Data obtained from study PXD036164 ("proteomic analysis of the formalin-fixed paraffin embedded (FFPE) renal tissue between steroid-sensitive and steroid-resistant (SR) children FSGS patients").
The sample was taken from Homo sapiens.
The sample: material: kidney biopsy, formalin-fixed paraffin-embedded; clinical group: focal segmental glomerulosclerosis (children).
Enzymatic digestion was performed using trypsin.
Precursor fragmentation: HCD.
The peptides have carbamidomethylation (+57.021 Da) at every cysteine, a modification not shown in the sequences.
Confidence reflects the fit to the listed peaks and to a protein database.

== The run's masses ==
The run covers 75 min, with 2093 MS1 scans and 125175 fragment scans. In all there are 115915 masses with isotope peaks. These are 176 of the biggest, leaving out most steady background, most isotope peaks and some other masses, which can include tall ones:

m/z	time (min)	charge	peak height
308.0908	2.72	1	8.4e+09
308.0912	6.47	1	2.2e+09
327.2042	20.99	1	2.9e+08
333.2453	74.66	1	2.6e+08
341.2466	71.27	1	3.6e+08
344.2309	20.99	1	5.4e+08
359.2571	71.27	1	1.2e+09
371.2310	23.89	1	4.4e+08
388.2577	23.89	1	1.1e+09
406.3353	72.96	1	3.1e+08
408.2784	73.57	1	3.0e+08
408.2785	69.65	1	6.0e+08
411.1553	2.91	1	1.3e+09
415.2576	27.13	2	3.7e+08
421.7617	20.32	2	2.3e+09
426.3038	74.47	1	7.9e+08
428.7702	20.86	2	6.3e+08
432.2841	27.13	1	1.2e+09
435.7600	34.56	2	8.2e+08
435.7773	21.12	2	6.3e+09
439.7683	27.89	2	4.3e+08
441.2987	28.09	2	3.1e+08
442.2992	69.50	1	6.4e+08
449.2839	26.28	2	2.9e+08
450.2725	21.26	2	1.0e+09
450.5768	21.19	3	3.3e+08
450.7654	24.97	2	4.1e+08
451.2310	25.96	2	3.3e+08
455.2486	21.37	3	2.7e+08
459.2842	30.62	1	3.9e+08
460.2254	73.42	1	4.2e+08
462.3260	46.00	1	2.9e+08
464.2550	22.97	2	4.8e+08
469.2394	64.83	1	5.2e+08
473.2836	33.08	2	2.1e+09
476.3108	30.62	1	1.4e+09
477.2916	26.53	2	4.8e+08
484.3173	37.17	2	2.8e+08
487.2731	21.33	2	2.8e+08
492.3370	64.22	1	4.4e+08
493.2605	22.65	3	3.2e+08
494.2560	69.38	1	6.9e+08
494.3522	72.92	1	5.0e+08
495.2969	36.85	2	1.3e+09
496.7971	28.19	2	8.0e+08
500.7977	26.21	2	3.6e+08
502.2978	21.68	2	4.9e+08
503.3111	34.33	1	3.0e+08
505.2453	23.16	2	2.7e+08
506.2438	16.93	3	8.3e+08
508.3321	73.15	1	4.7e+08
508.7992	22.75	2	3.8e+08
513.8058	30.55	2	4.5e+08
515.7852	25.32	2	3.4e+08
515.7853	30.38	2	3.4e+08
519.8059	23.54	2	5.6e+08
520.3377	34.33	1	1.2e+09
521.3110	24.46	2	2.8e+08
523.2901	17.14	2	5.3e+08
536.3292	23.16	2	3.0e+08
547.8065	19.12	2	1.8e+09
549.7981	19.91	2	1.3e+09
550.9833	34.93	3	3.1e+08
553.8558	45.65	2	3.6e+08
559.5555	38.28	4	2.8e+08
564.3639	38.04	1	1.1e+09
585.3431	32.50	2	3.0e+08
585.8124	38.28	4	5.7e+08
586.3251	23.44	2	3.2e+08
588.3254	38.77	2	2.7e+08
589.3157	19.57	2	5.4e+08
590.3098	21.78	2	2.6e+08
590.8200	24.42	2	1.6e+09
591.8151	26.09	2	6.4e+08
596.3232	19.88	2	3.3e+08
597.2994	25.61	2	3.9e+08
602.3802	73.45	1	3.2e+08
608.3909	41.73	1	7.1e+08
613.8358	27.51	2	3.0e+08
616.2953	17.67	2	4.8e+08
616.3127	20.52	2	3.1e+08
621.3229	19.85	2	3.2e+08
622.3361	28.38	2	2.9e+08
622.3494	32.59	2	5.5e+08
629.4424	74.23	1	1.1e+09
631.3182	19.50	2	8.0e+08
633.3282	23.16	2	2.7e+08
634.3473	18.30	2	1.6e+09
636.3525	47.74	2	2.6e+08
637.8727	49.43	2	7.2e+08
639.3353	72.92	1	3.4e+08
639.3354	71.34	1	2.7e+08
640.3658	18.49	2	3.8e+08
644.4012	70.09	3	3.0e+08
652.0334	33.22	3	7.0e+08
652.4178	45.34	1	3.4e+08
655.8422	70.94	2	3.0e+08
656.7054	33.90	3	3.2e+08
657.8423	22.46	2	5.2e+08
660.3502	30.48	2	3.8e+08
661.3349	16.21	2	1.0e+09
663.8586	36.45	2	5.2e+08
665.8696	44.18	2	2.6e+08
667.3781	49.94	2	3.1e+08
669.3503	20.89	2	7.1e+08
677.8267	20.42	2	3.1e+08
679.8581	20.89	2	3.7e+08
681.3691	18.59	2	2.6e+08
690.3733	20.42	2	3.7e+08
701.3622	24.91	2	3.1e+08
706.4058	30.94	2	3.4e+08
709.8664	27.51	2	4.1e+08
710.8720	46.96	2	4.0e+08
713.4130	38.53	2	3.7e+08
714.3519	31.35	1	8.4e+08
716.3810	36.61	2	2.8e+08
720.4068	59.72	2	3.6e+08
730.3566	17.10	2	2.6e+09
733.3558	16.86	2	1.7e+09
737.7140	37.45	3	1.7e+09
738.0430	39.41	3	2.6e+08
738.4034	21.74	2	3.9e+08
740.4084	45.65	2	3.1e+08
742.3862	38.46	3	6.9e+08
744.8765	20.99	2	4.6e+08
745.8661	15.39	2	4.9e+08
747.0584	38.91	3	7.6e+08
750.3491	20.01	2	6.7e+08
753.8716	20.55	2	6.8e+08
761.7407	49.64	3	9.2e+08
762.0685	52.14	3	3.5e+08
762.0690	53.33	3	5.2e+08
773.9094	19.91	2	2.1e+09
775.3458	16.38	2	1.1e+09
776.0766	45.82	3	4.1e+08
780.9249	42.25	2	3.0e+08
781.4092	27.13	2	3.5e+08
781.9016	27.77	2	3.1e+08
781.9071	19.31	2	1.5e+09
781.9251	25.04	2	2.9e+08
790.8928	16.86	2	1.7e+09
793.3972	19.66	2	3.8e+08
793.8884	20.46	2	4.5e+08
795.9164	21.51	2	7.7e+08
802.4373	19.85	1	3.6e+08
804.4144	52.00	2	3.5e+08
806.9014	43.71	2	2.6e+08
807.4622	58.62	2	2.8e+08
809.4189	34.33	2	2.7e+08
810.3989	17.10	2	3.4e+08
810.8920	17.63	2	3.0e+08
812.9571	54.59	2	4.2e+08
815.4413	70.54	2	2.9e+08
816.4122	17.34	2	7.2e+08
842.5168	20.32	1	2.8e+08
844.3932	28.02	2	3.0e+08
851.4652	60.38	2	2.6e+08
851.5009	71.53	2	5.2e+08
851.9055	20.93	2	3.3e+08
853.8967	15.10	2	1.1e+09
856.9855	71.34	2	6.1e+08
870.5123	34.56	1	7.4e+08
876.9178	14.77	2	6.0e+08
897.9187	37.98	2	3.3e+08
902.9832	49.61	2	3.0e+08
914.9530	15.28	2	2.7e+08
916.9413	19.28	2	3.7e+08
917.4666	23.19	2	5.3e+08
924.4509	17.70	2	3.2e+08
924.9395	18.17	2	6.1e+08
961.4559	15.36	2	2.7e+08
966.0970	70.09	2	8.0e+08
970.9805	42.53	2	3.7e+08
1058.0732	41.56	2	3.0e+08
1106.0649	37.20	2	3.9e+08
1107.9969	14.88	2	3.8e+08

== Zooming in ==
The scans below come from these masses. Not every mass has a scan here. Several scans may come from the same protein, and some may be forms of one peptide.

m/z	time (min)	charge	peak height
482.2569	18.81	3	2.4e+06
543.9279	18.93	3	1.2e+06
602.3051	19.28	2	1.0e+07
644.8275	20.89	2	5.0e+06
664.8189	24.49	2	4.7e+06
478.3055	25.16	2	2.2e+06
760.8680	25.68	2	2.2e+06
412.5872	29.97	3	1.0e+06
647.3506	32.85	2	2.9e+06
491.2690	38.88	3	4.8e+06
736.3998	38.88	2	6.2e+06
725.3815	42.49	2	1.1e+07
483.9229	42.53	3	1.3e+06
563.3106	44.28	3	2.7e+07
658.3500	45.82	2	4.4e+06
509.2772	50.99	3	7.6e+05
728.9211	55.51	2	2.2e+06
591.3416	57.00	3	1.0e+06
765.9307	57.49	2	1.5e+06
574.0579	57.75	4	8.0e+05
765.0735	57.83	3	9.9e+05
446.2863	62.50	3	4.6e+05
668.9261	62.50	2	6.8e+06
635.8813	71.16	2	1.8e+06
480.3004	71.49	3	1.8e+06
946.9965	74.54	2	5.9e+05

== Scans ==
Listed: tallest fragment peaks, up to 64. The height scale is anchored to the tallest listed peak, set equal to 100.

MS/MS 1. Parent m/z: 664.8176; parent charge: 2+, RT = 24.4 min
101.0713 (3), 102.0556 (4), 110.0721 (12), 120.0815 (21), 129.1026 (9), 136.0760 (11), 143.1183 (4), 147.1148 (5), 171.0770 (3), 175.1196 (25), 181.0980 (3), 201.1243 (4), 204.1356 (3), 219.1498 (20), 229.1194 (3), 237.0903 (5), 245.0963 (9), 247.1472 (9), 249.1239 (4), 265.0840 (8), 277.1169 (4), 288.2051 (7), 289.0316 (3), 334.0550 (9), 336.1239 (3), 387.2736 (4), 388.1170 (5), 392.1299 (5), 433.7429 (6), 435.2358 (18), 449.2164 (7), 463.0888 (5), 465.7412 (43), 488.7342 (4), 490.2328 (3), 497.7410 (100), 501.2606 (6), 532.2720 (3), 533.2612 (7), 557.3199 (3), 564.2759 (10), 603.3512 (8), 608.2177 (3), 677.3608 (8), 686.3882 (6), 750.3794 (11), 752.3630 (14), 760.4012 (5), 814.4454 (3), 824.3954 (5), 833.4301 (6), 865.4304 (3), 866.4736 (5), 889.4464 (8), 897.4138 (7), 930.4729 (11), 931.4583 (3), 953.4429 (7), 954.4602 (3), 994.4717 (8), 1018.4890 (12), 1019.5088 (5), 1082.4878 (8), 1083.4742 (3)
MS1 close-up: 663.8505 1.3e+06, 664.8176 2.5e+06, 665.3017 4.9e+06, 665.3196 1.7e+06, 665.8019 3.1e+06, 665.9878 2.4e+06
Candidate: VFEEM(+15.99)IEPYR (confidence 0.99)
Source protein: Solute carrier family 12 member 1 (SLC12A1, Q13621)
What each peak is:
175.1196 → y_1
435.2358 → y_3
564.2759 → y_4
677.3608 → y_5
824.3954 → y_6
953.4429 → y_7
1082.4878 → y_8
247.1472 → b_2
760.4012 → y_6-CH4SO
889.4464 → y_7-CH4SO
1018.4890 → y_8-CH4SO
219.1498 → a_2
102.0556 → Imm-E
120.0815 → Imm-F
136.0760 → Imm-Y

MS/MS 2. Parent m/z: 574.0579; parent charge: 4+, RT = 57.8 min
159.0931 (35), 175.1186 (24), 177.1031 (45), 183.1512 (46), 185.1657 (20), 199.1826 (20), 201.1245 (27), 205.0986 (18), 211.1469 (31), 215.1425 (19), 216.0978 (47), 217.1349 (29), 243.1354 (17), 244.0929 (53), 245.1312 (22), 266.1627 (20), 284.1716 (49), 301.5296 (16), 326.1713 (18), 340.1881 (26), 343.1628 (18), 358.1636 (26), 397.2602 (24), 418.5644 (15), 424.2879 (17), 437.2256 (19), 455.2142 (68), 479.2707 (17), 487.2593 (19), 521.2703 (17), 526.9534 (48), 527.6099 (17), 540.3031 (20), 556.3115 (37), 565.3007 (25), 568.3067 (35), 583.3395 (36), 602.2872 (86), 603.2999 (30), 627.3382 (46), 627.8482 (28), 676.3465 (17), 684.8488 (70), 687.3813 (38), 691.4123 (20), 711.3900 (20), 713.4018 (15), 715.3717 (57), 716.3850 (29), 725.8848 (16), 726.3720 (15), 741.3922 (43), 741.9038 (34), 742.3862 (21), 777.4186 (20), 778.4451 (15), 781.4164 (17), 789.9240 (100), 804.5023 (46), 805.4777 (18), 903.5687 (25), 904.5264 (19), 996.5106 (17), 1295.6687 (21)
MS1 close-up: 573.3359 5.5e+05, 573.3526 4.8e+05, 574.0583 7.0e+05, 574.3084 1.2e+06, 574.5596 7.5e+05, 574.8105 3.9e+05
Candidate: FPLEDIPLDEK(+14.02)EAAQWLHK (confidence 0.50) / FPLEDIPLDEKE(+14.02)AAQWLHK (confidence 0.20) / FPLEDIPLDE(+14.02)KEAAQWLHK (confidence 0.20) / something else (confidence 0.10)
The fragments leave the site open.
Source protein: 1-acyl-sn-glycerol-3-phosphate acyltransferase gamma (AGPAT3, Q9NRZ7)
What each peak is (best match):
284.1716 → y_2
397.2602 → y_3
583.3395 → y_4
711.3900 → y_5
627.3382 → y_10²⁺
418.5644 → y_10³⁺
684.8488 → y_11²⁺
741.3922 → y_12²⁺
789.9240 → y_13²⁺
526.9534 → y_13³⁺
245.1312 → b_2
487.2593 → b_4
602.2872 → b_5
715.3717 → b_6
716.3850 → b_18³⁺
266.1627 → y_2-H2O
676.3465 → y_11-NH3²⁺
781.4164 → y_13-NH3²⁺
996.5106 → b_17-H2O²⁺
217.1349 → a_2
687.3813 → a_6
326.1713 → internal DIP
340.1881 → internal PLE
358.1636 → internal LED
455.2142 → internal PLED
726.3720 → internal PLDEK(+14.02)E
159.0931 → Imm-W

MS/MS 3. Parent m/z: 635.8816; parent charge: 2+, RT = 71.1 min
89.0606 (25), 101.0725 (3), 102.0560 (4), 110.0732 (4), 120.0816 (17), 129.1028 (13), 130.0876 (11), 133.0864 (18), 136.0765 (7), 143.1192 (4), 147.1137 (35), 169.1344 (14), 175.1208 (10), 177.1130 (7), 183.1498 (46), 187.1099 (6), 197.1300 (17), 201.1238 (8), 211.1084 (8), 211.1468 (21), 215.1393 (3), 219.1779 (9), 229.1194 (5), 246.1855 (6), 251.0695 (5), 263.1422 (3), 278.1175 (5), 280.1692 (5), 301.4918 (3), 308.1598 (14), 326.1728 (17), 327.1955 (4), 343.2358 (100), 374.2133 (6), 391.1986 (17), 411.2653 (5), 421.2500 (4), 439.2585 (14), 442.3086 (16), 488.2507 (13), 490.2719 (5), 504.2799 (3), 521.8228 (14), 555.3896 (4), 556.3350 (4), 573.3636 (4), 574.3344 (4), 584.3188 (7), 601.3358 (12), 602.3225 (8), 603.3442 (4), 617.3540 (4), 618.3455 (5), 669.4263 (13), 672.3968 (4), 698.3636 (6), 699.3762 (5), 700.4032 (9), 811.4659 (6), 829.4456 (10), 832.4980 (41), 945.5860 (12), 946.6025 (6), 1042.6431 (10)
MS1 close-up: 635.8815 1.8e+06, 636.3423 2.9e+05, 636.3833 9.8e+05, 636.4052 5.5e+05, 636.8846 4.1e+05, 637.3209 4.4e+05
Candidate: (+27.99)-LSPIYNLVPVK (confidence 0.90)
Source protein: Complement component C9 (C9, P02748)
What each peak is:
147.1137 → y_1
246.1855 → y_2
343.2358 → y_3
442.3086 → y_4
555.3896 → y_5
669.4263 → y_6
832.4980 → y_7
945.5860 → y_8
1042.6431 → y_9
521.8228 → y_9²⁺
229.1194 → b_2
326.1728 → b_3
439.2585 → b_4
602.3225 → b_5
829.4456 → b_7
129.1028 → y_1-H2O
130.0876 → y_1-NH3
556.3350 → y_10-H2O²⁺
211.1084 → b_2-H2O
308.1598 → b_3-H2O
421.2500 → b_4-H2O
201.1238 → a_2
411.2653 → a_4
169.1344 → internal VP-CO
183.1498 → internal PI-CO
197.1300 → internal VP
211.1468 → internal PI
278.1175 → internal YN
391.1986 → internal IYN
488.2507 → internal PIYN
490.2719 → internal YNLV
601.3358 → internal PIYNL
700.4032 → internal PIYNLV
136.0765 → Imm-Y

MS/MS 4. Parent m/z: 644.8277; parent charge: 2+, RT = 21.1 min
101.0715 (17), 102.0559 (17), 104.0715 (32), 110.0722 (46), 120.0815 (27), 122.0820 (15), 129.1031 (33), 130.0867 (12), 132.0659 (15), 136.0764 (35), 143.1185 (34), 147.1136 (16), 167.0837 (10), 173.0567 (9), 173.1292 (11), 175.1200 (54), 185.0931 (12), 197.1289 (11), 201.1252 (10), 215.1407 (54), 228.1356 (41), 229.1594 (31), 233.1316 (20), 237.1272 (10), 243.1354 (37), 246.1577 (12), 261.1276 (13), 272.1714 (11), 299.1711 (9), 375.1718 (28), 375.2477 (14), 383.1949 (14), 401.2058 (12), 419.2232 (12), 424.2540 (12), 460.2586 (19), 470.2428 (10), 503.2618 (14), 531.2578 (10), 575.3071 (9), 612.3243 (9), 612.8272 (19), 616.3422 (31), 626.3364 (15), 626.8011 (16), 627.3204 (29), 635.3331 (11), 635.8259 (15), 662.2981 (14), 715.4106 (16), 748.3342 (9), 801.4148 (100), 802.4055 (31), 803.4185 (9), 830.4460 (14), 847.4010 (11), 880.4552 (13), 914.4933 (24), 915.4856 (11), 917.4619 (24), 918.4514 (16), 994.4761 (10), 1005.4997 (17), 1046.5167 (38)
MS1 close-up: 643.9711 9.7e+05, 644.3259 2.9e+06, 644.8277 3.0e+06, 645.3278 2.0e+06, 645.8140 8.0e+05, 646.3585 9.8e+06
Candidate: LEESDVLQEAR (confidence 0.99)
Source protein: Mitochondrial import inner membrane translocase subunit TIM44 (TIMM44, O43615)
What each peak is:
175.1200 → y_1
246.1577 → y_2
503.2618 → y_4
616.3422 → y_5
715.4106 → y_6
830.4460 → y_7
917.4619 → y_8
1046.5167 → y_9
243.1354 → b_2
215.1407 → a_2
635.8259 → p-H2O²⁺
101.0715 → Imm-Q
102.0559 → Imm-E

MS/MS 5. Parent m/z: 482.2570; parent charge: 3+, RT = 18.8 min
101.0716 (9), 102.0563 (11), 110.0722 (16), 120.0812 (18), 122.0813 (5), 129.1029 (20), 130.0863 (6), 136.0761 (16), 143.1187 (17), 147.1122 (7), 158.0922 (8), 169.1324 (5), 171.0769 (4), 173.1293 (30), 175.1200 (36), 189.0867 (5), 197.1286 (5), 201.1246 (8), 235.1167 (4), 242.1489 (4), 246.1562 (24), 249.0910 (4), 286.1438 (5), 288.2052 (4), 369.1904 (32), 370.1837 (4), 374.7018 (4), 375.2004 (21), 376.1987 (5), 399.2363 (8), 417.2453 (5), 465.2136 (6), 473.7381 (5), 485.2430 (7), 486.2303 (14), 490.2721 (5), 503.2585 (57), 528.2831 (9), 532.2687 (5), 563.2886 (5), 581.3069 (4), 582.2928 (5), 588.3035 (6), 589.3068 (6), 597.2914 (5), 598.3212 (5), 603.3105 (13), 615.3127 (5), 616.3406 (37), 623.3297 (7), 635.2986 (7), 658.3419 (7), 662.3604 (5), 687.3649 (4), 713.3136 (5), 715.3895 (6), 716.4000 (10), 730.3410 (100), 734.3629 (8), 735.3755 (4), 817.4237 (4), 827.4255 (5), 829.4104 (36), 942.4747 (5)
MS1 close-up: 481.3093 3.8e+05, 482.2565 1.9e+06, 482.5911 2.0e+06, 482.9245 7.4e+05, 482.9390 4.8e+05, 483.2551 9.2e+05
Relative to scan 4, this peptide measures about 156.11 Da heavier. The peaks in common include scan 4's y_1, y_2, y_4 and y_5. Shifted by that mass: scan 4's b_2 to 399.2363 (b_3 here).
Candidate: RLEESDVLQEAR (confidence 0.99)
Source protein: Mitochondrial import inner membrane translocase subunit TIM44 (TIMM44, O43615)
What each peak is:
175.1200 → y_1
246.1562 → y_2
375.2004 → y_3
503.2585 → y_4
616.3406 → y_5
399.2363 → b_3
528.2831 → b_4
615.3127 → b_5
730.3410 → b_6
829.4104 → b_7
158.0922 → y_1-NH3
485.2430 → y_4-H2O
486.2303 → y_4-NH3
713.3136 → b_6-NH3
242.1489 → internal LQ
101.0716 → Imm-Q
102.0563 → Imm-E

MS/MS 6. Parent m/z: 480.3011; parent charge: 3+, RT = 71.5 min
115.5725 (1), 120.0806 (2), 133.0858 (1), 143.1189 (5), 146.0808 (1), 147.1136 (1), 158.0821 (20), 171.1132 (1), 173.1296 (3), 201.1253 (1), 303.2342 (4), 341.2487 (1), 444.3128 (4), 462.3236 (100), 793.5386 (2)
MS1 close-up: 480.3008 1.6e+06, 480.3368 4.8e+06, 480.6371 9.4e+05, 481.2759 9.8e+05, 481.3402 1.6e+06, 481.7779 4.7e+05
Candidate: GITVFQALIHLVK (confidence 0.90)
Source protein: Proton-coupled amino acid transporter 2 (SLC36A2, Q495M3)
What each peak is:
147.1136 → y_1
793.5386 → y_7
171.1132 → b_2
143.1189 → a_2
120.0806 → Imm-F

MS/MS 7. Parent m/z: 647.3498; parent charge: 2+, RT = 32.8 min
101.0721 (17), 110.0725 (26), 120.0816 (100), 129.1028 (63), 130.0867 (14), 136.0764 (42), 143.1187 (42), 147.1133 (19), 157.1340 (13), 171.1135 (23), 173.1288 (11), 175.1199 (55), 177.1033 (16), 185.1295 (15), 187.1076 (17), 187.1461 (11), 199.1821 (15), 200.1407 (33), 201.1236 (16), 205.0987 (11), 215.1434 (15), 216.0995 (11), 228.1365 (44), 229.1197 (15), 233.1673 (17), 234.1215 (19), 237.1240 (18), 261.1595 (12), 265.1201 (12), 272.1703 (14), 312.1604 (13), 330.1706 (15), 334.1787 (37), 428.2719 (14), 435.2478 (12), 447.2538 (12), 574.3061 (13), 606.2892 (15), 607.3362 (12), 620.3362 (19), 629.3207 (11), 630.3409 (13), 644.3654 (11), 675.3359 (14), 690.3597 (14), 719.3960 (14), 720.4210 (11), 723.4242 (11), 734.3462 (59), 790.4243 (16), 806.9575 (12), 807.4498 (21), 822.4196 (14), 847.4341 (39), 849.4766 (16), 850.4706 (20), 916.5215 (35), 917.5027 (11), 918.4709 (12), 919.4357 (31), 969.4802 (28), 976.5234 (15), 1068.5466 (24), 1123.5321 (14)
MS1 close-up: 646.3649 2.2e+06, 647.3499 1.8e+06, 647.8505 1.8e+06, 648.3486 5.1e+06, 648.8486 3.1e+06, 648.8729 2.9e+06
Candidate: SVFILGASGETGR (confidence 0.99)
Source protein: Protein HTATIP2 (HTATIP2, Q9BUP3)
What each peak is:
175.1199 → y_1
606.2892 → y_6
734.3462 → y_8
847.4341 → y_9
187.1076 → b_2
334.1787 → b_3
447.2538 → b_4
216.0995 → internal GAS
120.0816 → Imm-F

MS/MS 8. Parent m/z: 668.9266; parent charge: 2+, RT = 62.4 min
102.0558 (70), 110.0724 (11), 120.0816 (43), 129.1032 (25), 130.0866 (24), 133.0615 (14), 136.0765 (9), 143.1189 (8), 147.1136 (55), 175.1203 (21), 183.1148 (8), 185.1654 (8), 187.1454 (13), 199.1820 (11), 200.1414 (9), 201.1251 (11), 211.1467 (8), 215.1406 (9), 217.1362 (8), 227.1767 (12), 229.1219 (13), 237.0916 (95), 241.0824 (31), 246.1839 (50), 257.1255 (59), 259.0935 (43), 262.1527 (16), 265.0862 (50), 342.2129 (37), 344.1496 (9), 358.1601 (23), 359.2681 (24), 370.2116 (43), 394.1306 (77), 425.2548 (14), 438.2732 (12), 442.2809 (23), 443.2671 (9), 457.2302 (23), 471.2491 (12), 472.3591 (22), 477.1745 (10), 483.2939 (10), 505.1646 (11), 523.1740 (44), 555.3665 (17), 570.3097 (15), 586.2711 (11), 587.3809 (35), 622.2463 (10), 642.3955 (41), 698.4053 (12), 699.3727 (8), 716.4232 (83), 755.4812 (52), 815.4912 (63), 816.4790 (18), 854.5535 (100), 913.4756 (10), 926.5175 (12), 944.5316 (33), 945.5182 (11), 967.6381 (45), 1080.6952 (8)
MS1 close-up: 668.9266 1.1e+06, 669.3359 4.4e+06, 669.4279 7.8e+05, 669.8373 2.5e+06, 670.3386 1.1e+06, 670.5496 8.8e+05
Candidate: AANLIVLSLPVAR (confidence 0.99)
Source protein: Solute carrier family 12 member 1 (SLC12A1, Q13621)
What each peak is:
175.1203 → y_1
442.2809 → y_4
555.3665 → y_5
642.3955 → y_6
755.4812 → y_7
854.5535 → y_8
967.6381 → y_9
257.1255 → b_3
370.2116 → b_4
483.2939 → b_5
425.2548 → y_4-NH3

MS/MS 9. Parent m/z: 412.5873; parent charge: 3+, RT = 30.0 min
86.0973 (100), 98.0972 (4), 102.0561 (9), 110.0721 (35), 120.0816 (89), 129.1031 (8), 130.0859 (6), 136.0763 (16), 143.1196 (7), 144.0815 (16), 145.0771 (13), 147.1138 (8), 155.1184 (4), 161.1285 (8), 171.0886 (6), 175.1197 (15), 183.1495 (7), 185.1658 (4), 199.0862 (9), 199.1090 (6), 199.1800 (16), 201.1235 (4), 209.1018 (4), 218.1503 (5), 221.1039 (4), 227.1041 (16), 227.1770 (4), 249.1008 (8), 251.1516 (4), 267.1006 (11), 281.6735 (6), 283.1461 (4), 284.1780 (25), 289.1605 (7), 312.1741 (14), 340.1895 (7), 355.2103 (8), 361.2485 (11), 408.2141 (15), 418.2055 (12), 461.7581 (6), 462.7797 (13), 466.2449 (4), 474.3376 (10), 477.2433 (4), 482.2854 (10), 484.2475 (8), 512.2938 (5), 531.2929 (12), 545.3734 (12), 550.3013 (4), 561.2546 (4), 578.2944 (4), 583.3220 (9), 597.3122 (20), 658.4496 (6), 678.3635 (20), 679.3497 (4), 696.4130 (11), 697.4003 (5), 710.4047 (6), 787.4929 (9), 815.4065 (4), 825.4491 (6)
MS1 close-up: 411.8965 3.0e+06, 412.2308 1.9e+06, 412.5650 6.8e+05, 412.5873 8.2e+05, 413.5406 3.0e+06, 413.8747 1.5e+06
Candidate: not identified

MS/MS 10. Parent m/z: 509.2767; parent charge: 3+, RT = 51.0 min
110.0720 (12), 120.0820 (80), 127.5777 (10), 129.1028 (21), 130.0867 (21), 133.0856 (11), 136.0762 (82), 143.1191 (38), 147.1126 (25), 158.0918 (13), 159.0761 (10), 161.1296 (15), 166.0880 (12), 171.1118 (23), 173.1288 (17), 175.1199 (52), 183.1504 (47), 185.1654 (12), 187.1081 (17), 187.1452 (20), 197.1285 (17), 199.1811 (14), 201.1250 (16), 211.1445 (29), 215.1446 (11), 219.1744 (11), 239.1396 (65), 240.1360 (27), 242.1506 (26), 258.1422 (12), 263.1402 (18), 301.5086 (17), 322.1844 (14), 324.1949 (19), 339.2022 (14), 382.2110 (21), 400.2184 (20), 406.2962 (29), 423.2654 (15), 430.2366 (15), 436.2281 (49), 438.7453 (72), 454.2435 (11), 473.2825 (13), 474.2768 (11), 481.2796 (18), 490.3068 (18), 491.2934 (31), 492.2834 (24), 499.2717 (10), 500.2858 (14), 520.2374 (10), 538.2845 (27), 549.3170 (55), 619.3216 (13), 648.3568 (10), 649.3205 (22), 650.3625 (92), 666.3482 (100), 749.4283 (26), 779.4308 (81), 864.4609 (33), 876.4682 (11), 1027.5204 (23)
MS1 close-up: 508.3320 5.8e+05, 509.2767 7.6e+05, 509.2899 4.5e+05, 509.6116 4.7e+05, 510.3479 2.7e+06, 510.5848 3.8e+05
Candidate: GTVAAVYDVTLNFR (confidence 0.99)
Source protein: 1-acyl-sn-glycerol-3-phosphate acyltransferase gamma (AGPAT3, Q9NRZ7)
What each peak is:
175.1199 → y_1
322.1844 → y_2
436.2281 → y_3
549.3170 → y_4
650.3625 → y_5
749.4283 → y_6
864.4609 → y_7
1027.5204 → y_8
159.0761 → b_2
258.1422 → b_3
400.2184 → b_5
158.0918 → y_1-NH3
240.1360 → b_3-H2O
382.2110 → b_5-H2O
481.2796 → b_6-H2O
242.1506 → internal VAA
120.0820 → Imm-F
136.0762 → Imm-Y

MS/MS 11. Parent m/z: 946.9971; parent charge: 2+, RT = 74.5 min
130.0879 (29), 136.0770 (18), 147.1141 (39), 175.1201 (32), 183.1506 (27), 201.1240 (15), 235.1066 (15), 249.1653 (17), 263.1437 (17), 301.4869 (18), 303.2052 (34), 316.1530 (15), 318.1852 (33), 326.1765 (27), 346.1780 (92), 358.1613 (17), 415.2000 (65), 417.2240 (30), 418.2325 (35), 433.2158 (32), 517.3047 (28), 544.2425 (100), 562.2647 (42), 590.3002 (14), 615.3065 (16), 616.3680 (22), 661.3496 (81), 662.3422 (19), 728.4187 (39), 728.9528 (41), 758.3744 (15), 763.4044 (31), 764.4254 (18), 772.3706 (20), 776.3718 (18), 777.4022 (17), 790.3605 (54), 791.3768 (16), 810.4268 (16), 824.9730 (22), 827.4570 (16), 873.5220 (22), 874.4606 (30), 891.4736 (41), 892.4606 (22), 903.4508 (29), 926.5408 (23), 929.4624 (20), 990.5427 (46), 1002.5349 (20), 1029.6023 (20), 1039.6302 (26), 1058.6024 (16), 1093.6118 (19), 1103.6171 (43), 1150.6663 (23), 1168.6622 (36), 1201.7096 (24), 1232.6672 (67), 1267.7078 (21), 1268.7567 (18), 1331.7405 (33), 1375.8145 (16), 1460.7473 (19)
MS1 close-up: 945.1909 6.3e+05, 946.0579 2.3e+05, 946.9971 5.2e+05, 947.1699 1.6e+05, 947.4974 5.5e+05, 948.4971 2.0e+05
Candidate: (+27.99)-LGFSEVELVQM(+15.99)VVDGVK (confidence 0.85) / something else (confidence 0.15)
Source protein: Creatine kinase B-type (CKB, P12277)
What each peak is:
147.1141 → y_1
303.2052 → y_3
418.2325 → y_4
517.3047 → y_5
616.3680 → y_6
763.4044 → y_7
891.4736 → y_8
990.5427 → y_9
1103.6171 → y_10
1232.6672 → y_11
1331.7405 → y_12
1460.7473 → y_13
346.1780 → b_3
433.2158 → b_4
562.2647 → b_5
790.3605 → b_7
903.4508 → b_8
1002.5349 → b_9
130.0879 → y_1-NH3
926.5408 → y_9-CH4SO
1168.6622 → y_11-CH4SO
415.2000 → b_4-H2O
544.2425 → b_5-H2O
772.3706 → b_7-H2O
318.1852 → a_3
316.1530 → internal SEV
358.1613 → internal EVE

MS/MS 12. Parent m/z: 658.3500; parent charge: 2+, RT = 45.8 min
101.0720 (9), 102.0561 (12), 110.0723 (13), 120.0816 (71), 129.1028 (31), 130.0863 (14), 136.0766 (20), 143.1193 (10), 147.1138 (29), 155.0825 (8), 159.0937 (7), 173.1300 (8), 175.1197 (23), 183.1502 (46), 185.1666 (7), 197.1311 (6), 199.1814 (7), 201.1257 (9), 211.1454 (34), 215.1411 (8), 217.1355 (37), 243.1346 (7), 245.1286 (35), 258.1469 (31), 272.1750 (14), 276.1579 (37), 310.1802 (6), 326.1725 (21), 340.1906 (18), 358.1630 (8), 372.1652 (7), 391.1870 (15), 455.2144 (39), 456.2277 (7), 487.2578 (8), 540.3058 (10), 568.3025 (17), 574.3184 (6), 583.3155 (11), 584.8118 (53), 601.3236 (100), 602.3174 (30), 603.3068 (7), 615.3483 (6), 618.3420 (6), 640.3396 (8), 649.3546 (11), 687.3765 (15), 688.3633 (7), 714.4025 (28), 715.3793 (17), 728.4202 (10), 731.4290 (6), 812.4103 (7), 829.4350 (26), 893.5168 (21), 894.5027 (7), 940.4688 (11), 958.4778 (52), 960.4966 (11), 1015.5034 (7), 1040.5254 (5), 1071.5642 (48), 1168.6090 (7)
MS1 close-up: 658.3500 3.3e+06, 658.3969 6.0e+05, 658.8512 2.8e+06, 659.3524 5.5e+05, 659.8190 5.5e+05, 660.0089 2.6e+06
Candidate: FPLEDIPLDEK (confidence 0.99)
Source protein: 1-acyl-sn-glycerol-3-phosphate acyltransferase gamma (AGPAT3, Q9NRZ7)
What each peak is:
147.1138 → y_1
276.1579 → y_2
391.1870 → y_3
601.3236 → y_5
714.4025 → y_6
829.4350 → y_7
958.4778 → y_8
1071.5642 → y_9
1168.6090 → y_10
584.8118 → y_10²⁺
245.1286 → b_2
487.2578 → b_4
715.3793 → b_6
812.4103 → b_7
1040.5254 → b_9
129.1028 → y_1-H2O
130.0863 → y_1-NH3
258.1469 → y_2-H2O
583.3155 → y_5-H2O
940.4688 → y_8-H2O
217.1355 → a_2
687.3765 → a_6
183.1502 → internal PL-CO
211.1454 → internal PL
215.1411 → internal LE-CO
243.1346 → internal LE
326.1725 → internal DIP
340.1906 → internal PLE
358.1630 → internal LED
455.2144 → internal PLED
568.3025 → internal PLEDI
102.0561 → Imm-E
120.0816 → Imm-F

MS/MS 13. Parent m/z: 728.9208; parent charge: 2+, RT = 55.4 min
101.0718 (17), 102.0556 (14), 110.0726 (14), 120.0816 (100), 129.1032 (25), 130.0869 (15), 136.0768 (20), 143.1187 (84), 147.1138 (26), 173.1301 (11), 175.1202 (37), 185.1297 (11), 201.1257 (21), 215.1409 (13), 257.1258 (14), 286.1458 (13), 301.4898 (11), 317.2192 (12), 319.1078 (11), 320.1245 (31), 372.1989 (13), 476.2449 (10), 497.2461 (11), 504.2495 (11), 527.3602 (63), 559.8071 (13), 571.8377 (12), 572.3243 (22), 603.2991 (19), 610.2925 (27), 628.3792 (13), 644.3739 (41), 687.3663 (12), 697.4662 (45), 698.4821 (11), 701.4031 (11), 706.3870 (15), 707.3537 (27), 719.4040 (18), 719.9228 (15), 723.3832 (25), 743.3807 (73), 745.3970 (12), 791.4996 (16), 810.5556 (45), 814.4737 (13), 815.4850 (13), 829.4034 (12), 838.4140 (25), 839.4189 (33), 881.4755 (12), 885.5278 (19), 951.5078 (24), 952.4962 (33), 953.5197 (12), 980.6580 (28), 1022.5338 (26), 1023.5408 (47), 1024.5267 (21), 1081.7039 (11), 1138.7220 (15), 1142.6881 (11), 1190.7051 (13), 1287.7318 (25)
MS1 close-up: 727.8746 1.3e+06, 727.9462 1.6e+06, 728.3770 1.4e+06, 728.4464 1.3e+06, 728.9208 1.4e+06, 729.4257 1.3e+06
Candidate: GNM(+15.99)GTGILGLPLAVK (confidence 0.99)
Source protein: Proton-coupled amino acid transporter 2 (SLC36A2, Q495M3)
What each peak is:
147.1138 → y_1
317.2192 → y_3
527.3602 → y_5
697.4662 → y_7
810.5556 → y_8
980.6580 → y_10
1081.7039 → y_11
1138.7220 → y_12
319.1078 → b_3
129.1032 → y_1-H2O
130.0869 → y_1-NH3
719.9228 → p-H2O²⁺
Probably co-isolated: GDFIALDLGGSSFR, 2+, precursor 727.88. Ions: y_1 175.1202, b_3 320.1245, b_5 504.2495, y_7 723.3832, y_8 838.4140, y_10 1022.5338

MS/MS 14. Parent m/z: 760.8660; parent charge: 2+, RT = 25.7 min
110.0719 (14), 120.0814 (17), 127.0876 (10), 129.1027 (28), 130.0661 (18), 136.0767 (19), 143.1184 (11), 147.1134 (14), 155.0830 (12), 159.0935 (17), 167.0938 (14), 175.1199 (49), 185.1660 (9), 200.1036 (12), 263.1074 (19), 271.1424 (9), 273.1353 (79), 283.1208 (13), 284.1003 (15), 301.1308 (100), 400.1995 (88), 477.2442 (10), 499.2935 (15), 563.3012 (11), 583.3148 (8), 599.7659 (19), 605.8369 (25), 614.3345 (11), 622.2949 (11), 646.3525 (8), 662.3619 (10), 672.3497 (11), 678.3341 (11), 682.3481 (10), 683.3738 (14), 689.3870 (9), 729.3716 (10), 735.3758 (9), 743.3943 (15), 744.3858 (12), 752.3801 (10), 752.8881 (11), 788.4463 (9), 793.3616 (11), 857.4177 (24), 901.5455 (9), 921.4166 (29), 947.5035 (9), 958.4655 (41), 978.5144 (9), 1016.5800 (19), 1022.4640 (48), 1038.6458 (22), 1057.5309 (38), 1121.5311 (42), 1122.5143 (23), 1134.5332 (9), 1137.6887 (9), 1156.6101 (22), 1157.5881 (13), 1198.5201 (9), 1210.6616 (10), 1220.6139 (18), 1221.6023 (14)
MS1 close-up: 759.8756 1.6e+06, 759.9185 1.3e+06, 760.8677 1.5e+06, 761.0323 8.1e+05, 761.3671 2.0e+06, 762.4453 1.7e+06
Candidate: NWVVTGADDM(+15.99)QIR (confidence 0.99)
Source protein: Coatomer subunit beta' (COPB2, P35606)
What each peak is:
175.1199 → y_1
563.3012 → y_4
678.3341 → y_5
793.3616 → y_6
921.4166 → y_8
1022.4640 → y_9
1121.5311 → y_10
1220.6139 → y_11
301.1308 → b_2
400.1995 → b_3
614.3345 → y_5-CH4SO
857.4177 → y_8-CH4SO
958.4655 → y_9-CH4SO
1057.5309 → y_10-CH4SO
1156.6101 → y_11-CH4SO
283.1208 → b_2-H2O
284.1003 → b_2-NH3
273.1353 → a_2
159.0935 → Imm-W

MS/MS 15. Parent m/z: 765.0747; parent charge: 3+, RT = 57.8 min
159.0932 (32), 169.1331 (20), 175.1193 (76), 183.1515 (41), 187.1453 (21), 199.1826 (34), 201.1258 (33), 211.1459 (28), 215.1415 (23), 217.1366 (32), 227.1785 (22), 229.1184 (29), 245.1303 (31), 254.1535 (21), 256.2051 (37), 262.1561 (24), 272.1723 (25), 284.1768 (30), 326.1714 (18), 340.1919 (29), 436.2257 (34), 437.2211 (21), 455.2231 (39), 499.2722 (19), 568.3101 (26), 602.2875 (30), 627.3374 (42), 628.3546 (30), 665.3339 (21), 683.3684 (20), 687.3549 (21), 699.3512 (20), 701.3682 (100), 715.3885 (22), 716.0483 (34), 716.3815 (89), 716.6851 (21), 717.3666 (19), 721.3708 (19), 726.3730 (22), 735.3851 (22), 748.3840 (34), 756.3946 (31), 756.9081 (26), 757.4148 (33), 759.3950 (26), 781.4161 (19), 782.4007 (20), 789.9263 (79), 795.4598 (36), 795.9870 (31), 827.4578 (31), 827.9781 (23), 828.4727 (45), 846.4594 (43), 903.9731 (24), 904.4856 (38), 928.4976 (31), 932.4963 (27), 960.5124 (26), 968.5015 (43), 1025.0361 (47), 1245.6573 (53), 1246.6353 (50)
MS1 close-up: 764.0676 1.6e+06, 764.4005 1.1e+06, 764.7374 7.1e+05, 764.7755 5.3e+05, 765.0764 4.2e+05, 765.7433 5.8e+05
Candidate: FPLEDIPLDEK(+14.02)EAAQWLHK (confidence 0.20) / FPLEDIPLDE(+14.02)KEAAQWLHK (confidence 0.05) / FPLEDIPLDEKE(+14.02)AAQWLHK (confidence 0.05) / something else (confidence 0.70)
The fragments leave the site open.
Source protein: 1-acyl-sn-glycerol-3-phosphate acyltransferase gamma (AGPAT3, Q9NRZ7), if the peptide is right
What each peak is (best match):
284.1768 → y_2
627.3374 → y_10²⁺
789.9263 → y_13²⁺
846.4594 → y_14²⁺
903.9731 → y_15²⁺
968.5015 → y_16²⁺
1025.0361 → y_17²⁺
716.0483 → y_18³⁺
245.1303 → b_2
602.2875 → b_5
756.3946 → b_13²⁺
781.4161 → y_13-NH3²⁺
217.1366 → a_2
759.3950 → p-NH3³⁺
326.1714 → internal DIP
340.1919 → internal PLE
499.2722 → internal AQWL
726.3730 → internal PLDEK(+14.02)E
159.0932 → Imm-W

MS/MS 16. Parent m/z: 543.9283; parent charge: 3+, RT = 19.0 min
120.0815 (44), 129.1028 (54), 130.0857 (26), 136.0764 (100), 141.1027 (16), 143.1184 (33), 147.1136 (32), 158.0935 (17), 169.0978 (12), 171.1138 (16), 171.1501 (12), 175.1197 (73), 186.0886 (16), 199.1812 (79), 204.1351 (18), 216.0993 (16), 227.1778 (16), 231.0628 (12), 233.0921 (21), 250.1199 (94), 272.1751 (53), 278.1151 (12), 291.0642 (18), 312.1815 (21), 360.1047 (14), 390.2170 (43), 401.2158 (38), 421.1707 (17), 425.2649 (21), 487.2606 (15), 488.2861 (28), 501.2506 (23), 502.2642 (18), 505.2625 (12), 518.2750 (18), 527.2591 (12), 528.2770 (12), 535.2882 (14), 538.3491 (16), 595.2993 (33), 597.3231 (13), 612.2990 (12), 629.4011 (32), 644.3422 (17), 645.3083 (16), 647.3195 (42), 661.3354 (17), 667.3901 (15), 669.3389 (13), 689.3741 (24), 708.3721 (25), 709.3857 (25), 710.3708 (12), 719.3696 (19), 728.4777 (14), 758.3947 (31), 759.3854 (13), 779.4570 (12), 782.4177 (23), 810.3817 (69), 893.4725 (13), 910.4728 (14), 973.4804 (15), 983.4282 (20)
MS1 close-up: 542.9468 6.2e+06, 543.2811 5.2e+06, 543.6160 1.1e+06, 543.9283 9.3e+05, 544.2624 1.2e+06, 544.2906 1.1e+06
Candidate: SQM(+15.99)EEVQDELIHR (confidence 0.90)
Source protein: Epidermal growth factor receptor kinase substrate 8 (EPS8, Q12929)
What each peak is:
175.1197 → y_1
312.1815 → y_2
425.2649 → y_3
538.3491 → y_4
667.3901 → y_5
782.4177 → y_6
910.4728 → y_7
216.0993 → b_2
158.0935 → y_1-NH3
Probably co-isolated: NYYEQWGK, 2+, precursor 544.25. Ions: y_1 147.1136, y_2 204.1351, b_2 278.1151, y_3 390.2170, y_4 518.2750, y_5 647.3195, y_6 810.3817

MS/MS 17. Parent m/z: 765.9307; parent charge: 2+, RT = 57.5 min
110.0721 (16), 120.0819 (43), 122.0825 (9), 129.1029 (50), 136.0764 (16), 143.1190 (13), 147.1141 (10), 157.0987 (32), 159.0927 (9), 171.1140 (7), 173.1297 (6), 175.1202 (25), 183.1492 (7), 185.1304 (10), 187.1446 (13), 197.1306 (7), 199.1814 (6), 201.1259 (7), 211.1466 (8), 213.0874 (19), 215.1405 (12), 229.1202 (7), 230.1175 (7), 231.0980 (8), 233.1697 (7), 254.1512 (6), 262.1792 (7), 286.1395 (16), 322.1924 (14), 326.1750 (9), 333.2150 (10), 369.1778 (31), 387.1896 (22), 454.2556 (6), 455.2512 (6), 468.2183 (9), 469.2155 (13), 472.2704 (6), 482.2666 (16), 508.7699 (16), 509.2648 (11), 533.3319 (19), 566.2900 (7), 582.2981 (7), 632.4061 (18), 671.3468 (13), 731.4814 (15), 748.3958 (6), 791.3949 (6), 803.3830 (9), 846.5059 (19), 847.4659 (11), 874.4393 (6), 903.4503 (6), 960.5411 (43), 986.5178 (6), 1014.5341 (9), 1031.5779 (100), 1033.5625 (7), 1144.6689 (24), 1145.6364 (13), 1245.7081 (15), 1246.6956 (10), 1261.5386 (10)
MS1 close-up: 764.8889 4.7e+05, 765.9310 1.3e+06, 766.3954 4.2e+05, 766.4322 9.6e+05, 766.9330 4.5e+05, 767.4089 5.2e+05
Candidate: not identified

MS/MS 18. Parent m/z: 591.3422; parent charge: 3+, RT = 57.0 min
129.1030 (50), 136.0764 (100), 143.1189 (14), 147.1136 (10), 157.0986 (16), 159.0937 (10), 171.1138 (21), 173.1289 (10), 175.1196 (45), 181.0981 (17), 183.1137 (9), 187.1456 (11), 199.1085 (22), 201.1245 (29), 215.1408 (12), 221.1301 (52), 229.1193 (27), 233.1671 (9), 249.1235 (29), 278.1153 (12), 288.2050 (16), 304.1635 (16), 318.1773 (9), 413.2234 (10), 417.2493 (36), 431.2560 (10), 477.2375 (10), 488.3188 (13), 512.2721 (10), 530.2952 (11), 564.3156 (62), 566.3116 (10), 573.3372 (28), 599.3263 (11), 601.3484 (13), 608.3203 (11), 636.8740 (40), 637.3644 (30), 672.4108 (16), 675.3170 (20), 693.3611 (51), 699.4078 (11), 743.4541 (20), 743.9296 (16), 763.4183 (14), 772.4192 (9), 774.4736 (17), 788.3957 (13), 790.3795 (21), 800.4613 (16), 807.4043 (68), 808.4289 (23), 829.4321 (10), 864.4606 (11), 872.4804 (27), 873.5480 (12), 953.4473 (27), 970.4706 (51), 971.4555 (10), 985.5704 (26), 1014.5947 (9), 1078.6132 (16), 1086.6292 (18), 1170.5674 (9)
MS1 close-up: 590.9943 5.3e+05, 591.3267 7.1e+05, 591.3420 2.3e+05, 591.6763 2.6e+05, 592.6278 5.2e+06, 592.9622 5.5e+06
Candidate: GVETIANDVVSLATK(+28.03)AR (confidence 0.35) / something else (confidence 0.65)
Source protein: Dihydrolipoyllysine-residue acetyltransferase component of pyruvate dehydrogenase complex, mitochondrial (DLAT, P10515), if the peptide is right
What each peak is:
175.1196 → y_1
774.4736 → y_7
873.5480 → y_8
601.3484 → y_11²⁺
636.8740 → y_12²⁺
743.9296 → y_14²⁺
157.0986 → b_2
129.1030 → a_2

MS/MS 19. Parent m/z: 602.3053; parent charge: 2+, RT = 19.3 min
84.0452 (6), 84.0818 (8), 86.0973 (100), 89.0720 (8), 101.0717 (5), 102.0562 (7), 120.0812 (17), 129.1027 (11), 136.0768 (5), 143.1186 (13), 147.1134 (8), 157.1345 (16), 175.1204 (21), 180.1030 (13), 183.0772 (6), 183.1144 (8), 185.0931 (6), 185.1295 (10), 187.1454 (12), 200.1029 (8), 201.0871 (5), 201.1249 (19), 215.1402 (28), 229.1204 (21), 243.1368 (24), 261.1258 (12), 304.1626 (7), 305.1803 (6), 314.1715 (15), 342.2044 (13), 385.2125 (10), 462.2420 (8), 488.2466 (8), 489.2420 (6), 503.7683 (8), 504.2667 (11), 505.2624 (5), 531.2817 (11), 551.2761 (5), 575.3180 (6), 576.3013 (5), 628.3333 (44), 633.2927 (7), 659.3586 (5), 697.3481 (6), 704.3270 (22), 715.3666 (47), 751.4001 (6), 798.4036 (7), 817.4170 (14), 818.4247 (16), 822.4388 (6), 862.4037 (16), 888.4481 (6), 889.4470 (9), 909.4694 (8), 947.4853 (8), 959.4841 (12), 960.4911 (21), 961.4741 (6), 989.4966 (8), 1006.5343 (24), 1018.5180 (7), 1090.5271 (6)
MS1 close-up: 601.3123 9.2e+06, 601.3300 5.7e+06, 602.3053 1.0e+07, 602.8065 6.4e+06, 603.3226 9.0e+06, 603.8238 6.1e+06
Candidate: LDLM(+15.99)SPPESAK (confidence 0.99)
Source protein: Proton-coupled amino acid transporter 2 (SLC36A2, Q495M3)
What each peak is:
147.1134 → y_1
305.1803 → y_3
531.2817 → y_5
628.3333 → y_6
715.3666 → y_7
862.4037 → y_8
488.2466 → y_9²⁺
1090.5271 → y_10
229.1204 → b_2
342.2044 → b_3
489.2420 → b_4
129.1027 → y_1-H2O
697.3481 → y_7-H2O
798.4036 → y_8-CH4SO
201.1249 → a_2
84.0452 → Imm-E-H2O
84.0818 → Imm-K-NH3
86.0973 → Imm-L/I
102.0562 → Imm-E
Probably co-isolated: LEAAIAEAEER, 2+, precursor 601.31. Ions: y_1 175.1204, b_2 243.1368, y_2 304.1626, b_3 314.1715, b_4 385.2125, y_5 633.2927, y_6 704.3270, y_8 888.4481, y_9 959.4841

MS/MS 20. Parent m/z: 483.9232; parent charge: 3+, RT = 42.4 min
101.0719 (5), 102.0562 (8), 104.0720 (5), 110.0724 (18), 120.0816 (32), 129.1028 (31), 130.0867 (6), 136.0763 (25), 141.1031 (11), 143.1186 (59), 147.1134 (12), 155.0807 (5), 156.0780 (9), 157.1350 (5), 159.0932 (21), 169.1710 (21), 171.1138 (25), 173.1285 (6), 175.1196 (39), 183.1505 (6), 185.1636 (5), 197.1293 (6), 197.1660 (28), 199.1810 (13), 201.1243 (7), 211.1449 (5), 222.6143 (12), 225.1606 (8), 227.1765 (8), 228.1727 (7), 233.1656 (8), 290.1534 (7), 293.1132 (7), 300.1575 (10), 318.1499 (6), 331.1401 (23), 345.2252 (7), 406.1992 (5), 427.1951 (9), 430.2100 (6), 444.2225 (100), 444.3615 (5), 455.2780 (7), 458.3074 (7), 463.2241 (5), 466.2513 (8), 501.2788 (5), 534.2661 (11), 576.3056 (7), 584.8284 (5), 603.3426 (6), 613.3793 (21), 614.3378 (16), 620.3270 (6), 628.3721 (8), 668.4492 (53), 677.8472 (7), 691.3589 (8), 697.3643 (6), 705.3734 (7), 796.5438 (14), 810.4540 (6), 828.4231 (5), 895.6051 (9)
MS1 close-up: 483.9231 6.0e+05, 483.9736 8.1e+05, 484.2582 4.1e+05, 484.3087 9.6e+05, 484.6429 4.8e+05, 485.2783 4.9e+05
Candidate: AVEYLLM(+15.99)GIPGDR (confidence 0.99)
Source protein: UV excision repair protein RAD23 homolog B (RAD23B, P54727)
What each peak is:
175.1196 → y_1
444.2225 → y_4
222.6143 → y_4²⁺
171.1138 → b_2
300.1575 → b_3
463.2241 → b_4
576.3056 → b_5
427.1951 → y_4-NH3
697.3643 → y_7-CH4SO
810.4540 → y_8-CH4SO
143.1186 → a_2
318.1499 → internal LM(+15.99)G
406.1992 → internal EYL
102.0562 → Imm-E
136.0763 → Imm-Y

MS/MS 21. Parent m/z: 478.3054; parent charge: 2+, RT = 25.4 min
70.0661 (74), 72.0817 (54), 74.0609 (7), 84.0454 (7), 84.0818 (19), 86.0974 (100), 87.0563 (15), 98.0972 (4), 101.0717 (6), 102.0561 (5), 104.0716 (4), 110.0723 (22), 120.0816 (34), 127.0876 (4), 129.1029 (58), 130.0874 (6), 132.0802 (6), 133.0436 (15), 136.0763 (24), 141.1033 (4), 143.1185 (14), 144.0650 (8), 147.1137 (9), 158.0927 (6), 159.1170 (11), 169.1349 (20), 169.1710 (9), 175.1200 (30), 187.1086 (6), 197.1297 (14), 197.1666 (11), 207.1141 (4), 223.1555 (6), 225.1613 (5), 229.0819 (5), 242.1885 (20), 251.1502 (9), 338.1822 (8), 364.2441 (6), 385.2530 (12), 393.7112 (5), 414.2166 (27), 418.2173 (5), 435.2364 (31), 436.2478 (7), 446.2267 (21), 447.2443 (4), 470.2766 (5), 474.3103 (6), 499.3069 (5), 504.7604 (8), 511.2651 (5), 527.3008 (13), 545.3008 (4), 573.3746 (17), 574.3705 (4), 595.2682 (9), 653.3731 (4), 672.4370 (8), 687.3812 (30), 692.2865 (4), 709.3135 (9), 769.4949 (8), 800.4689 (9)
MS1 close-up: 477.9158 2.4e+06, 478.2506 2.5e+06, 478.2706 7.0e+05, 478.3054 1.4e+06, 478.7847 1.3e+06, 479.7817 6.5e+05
Candidate: SVPVVTVVR (confidence 0.80) / something else (confidence 0.20)
Source protein: Protein HTATIP2 (HTATIP2, Q9BUP3), if the peptide is right
What each peak is:
175.1200 → y_1
474.3103 → y_4
573.3746 → y_5
672.4370 → y_6
769.4949 → y_7
385.2530 → y_7²⁺
187.1086 → b_2
158.0927 → y_1-NH3
70.0661 → Imm-P
72.0817 → Imm-V
74.0609 → Imm-T

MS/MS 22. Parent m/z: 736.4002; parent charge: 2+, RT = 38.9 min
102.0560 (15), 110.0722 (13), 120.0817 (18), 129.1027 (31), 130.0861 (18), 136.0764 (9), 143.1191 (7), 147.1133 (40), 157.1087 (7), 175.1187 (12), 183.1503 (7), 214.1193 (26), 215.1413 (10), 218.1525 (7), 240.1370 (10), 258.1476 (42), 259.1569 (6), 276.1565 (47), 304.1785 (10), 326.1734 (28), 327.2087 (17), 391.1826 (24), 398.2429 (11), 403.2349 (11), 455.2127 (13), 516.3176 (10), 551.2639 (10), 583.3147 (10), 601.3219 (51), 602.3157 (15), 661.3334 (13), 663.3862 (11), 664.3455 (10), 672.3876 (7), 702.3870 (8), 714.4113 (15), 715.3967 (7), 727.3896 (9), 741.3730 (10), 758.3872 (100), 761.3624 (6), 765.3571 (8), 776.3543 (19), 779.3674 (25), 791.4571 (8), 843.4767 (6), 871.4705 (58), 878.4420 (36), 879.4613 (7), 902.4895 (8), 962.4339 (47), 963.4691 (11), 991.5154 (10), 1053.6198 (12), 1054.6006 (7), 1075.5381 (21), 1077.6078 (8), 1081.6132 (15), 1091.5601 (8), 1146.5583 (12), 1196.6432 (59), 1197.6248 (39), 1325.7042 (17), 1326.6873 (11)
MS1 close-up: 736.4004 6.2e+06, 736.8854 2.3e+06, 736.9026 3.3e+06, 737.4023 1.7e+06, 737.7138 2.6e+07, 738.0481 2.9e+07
Against scan 12, this peptide measures about 156.10 Da heavier. The peaks in common include scan 12's y_1, y_2, y_3, y_5 and y_6. Shifted by that mass: scan 12's b_6 to 871.4705 (b_7 here), b_9 to 1196.6432 (b_10 here).
Candidate: RFPLEDIPLDEK (confidence 0.99)
Source protein: 1-acyl-sn-glycerol-3-phosphate acyltransferase gamma (AGPAT3, Q9NRZ7)
What each peak is:
147.1133 → y_1
276.1565 → y_2
391.1826 → y_3
601.3219 → y_5
714.4113 → y_6
304.1785 → b_2
758.3872 → b_6
871.4705 → b_7
1081.6132 → b_9
1196.6432 → b_10
129.1027 → y_1-H2O
130.0861 → y_1-NH3
258.1476 → y_2-H2O
583.3147 → y_5-H2O
843.4767 → a_7
1053.6198 → a_9
727.3896 → p-H2O²⁺
326.1734 → internal DIP
455.2127 → internal PLED
102.0560 → Imm-E
120.0817 → Imm-F
Probably co-isolated: VNLAIWDTAGQER, 2+, precursor 736.89. Ions: y_1 175.1187, b_2 214.1193, b_4 398.2429, y_6 661.3334, y_7 776.3543, y_8 962.4339, y_10 1146.5583

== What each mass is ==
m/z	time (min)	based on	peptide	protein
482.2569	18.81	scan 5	RLEESDVLQEAR	TIMM44
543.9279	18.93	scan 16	SQM(+15.99)EEVQDELIHR	EPS8
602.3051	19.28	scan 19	LDLM(+15.99)SPPESAK	SLC36A2
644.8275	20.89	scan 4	LEESDVLQEAR	TIMM44
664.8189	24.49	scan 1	VFEEM(+15.99)IEPYR	SLC12A1
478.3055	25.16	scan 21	SVPVVTVVR (uncertain)	HTATIP2, if the peptide is right
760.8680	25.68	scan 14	NWVVTGADDM(+15.99)QIR	COPB2
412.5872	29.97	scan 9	unassigned	-
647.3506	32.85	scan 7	SVFILGASGETGR	HTATIP2
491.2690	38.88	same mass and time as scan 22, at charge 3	RFPLEDIPLDEK	AGPAT3
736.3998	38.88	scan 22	RFPLEDIPLDEK	AGPAT3
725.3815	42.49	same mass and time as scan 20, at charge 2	AVEYLLM(+15.99)GIPGDR	RAD23B
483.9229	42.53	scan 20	AVEYLLM(+15.99)GIPGDR	RAD23B
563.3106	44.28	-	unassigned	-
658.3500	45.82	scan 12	FPLEDIPLDEK	AGPAT3
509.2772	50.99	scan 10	GTVAAVYDVTLNFR	AGPAT3
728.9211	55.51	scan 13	GNM(+15.99)GTGILGLPLAVK	SLC36A2
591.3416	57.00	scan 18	GVETIANDVVSLATK(+28.03)AR (only a guess)	DLAT, if the peptide is right
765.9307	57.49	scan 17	unassigned	-
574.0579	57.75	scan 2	FPLEDIPLDEK(+14.02)EAAQWLHK (site uncertain)	AGPAT3
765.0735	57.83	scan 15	FPLEDIPLDEK(+14.02)EAAQWLHK (only a guess)	AGPAT3, if the peptide is right
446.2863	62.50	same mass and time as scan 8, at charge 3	AANLIVLSLPVAR	SLC12A1
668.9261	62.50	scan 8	AANLIVLSLPVAR	SLC12A1
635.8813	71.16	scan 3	(+27.99)-LSPIYNLVPVK	C9
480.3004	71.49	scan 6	GITVFQALIHLVK	SLC36A2
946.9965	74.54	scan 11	(+27.99)-LGFSEVELVQM(+15.99)VVDGVK	CKB

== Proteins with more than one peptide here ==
- Scans 1 and 8: 2 peptides of Solute carrier family 12 member 1 (SLC12A1, Q13621). These scans cover residues 990-999 and 1049-1061 of its 1099 residues.
- Scans 2, 10, 12 and 22: 4 peptides of 1-acyl-sn-glycerol-3-phosphate acyltransferase gamma (AGPAT3, Q9NRZ7). These scans cover residues 220-233 and 257-276 of its 376 residues. Scan 15 may belong here too.
- Scans 4 and 5: 2 peptides of Mitochondrial import inner membrane translocase subunit TIM44 (TIMM44, O43615). These scans cover residues 90-101 of its 452 residues.
- Scans 6, 13 and 19: 3 peptides of Proton-coupled amino acid transporter 2 (SLC36A2, Q495M3). These scans cover residues 18-28 and 53-80 of its 483 residues.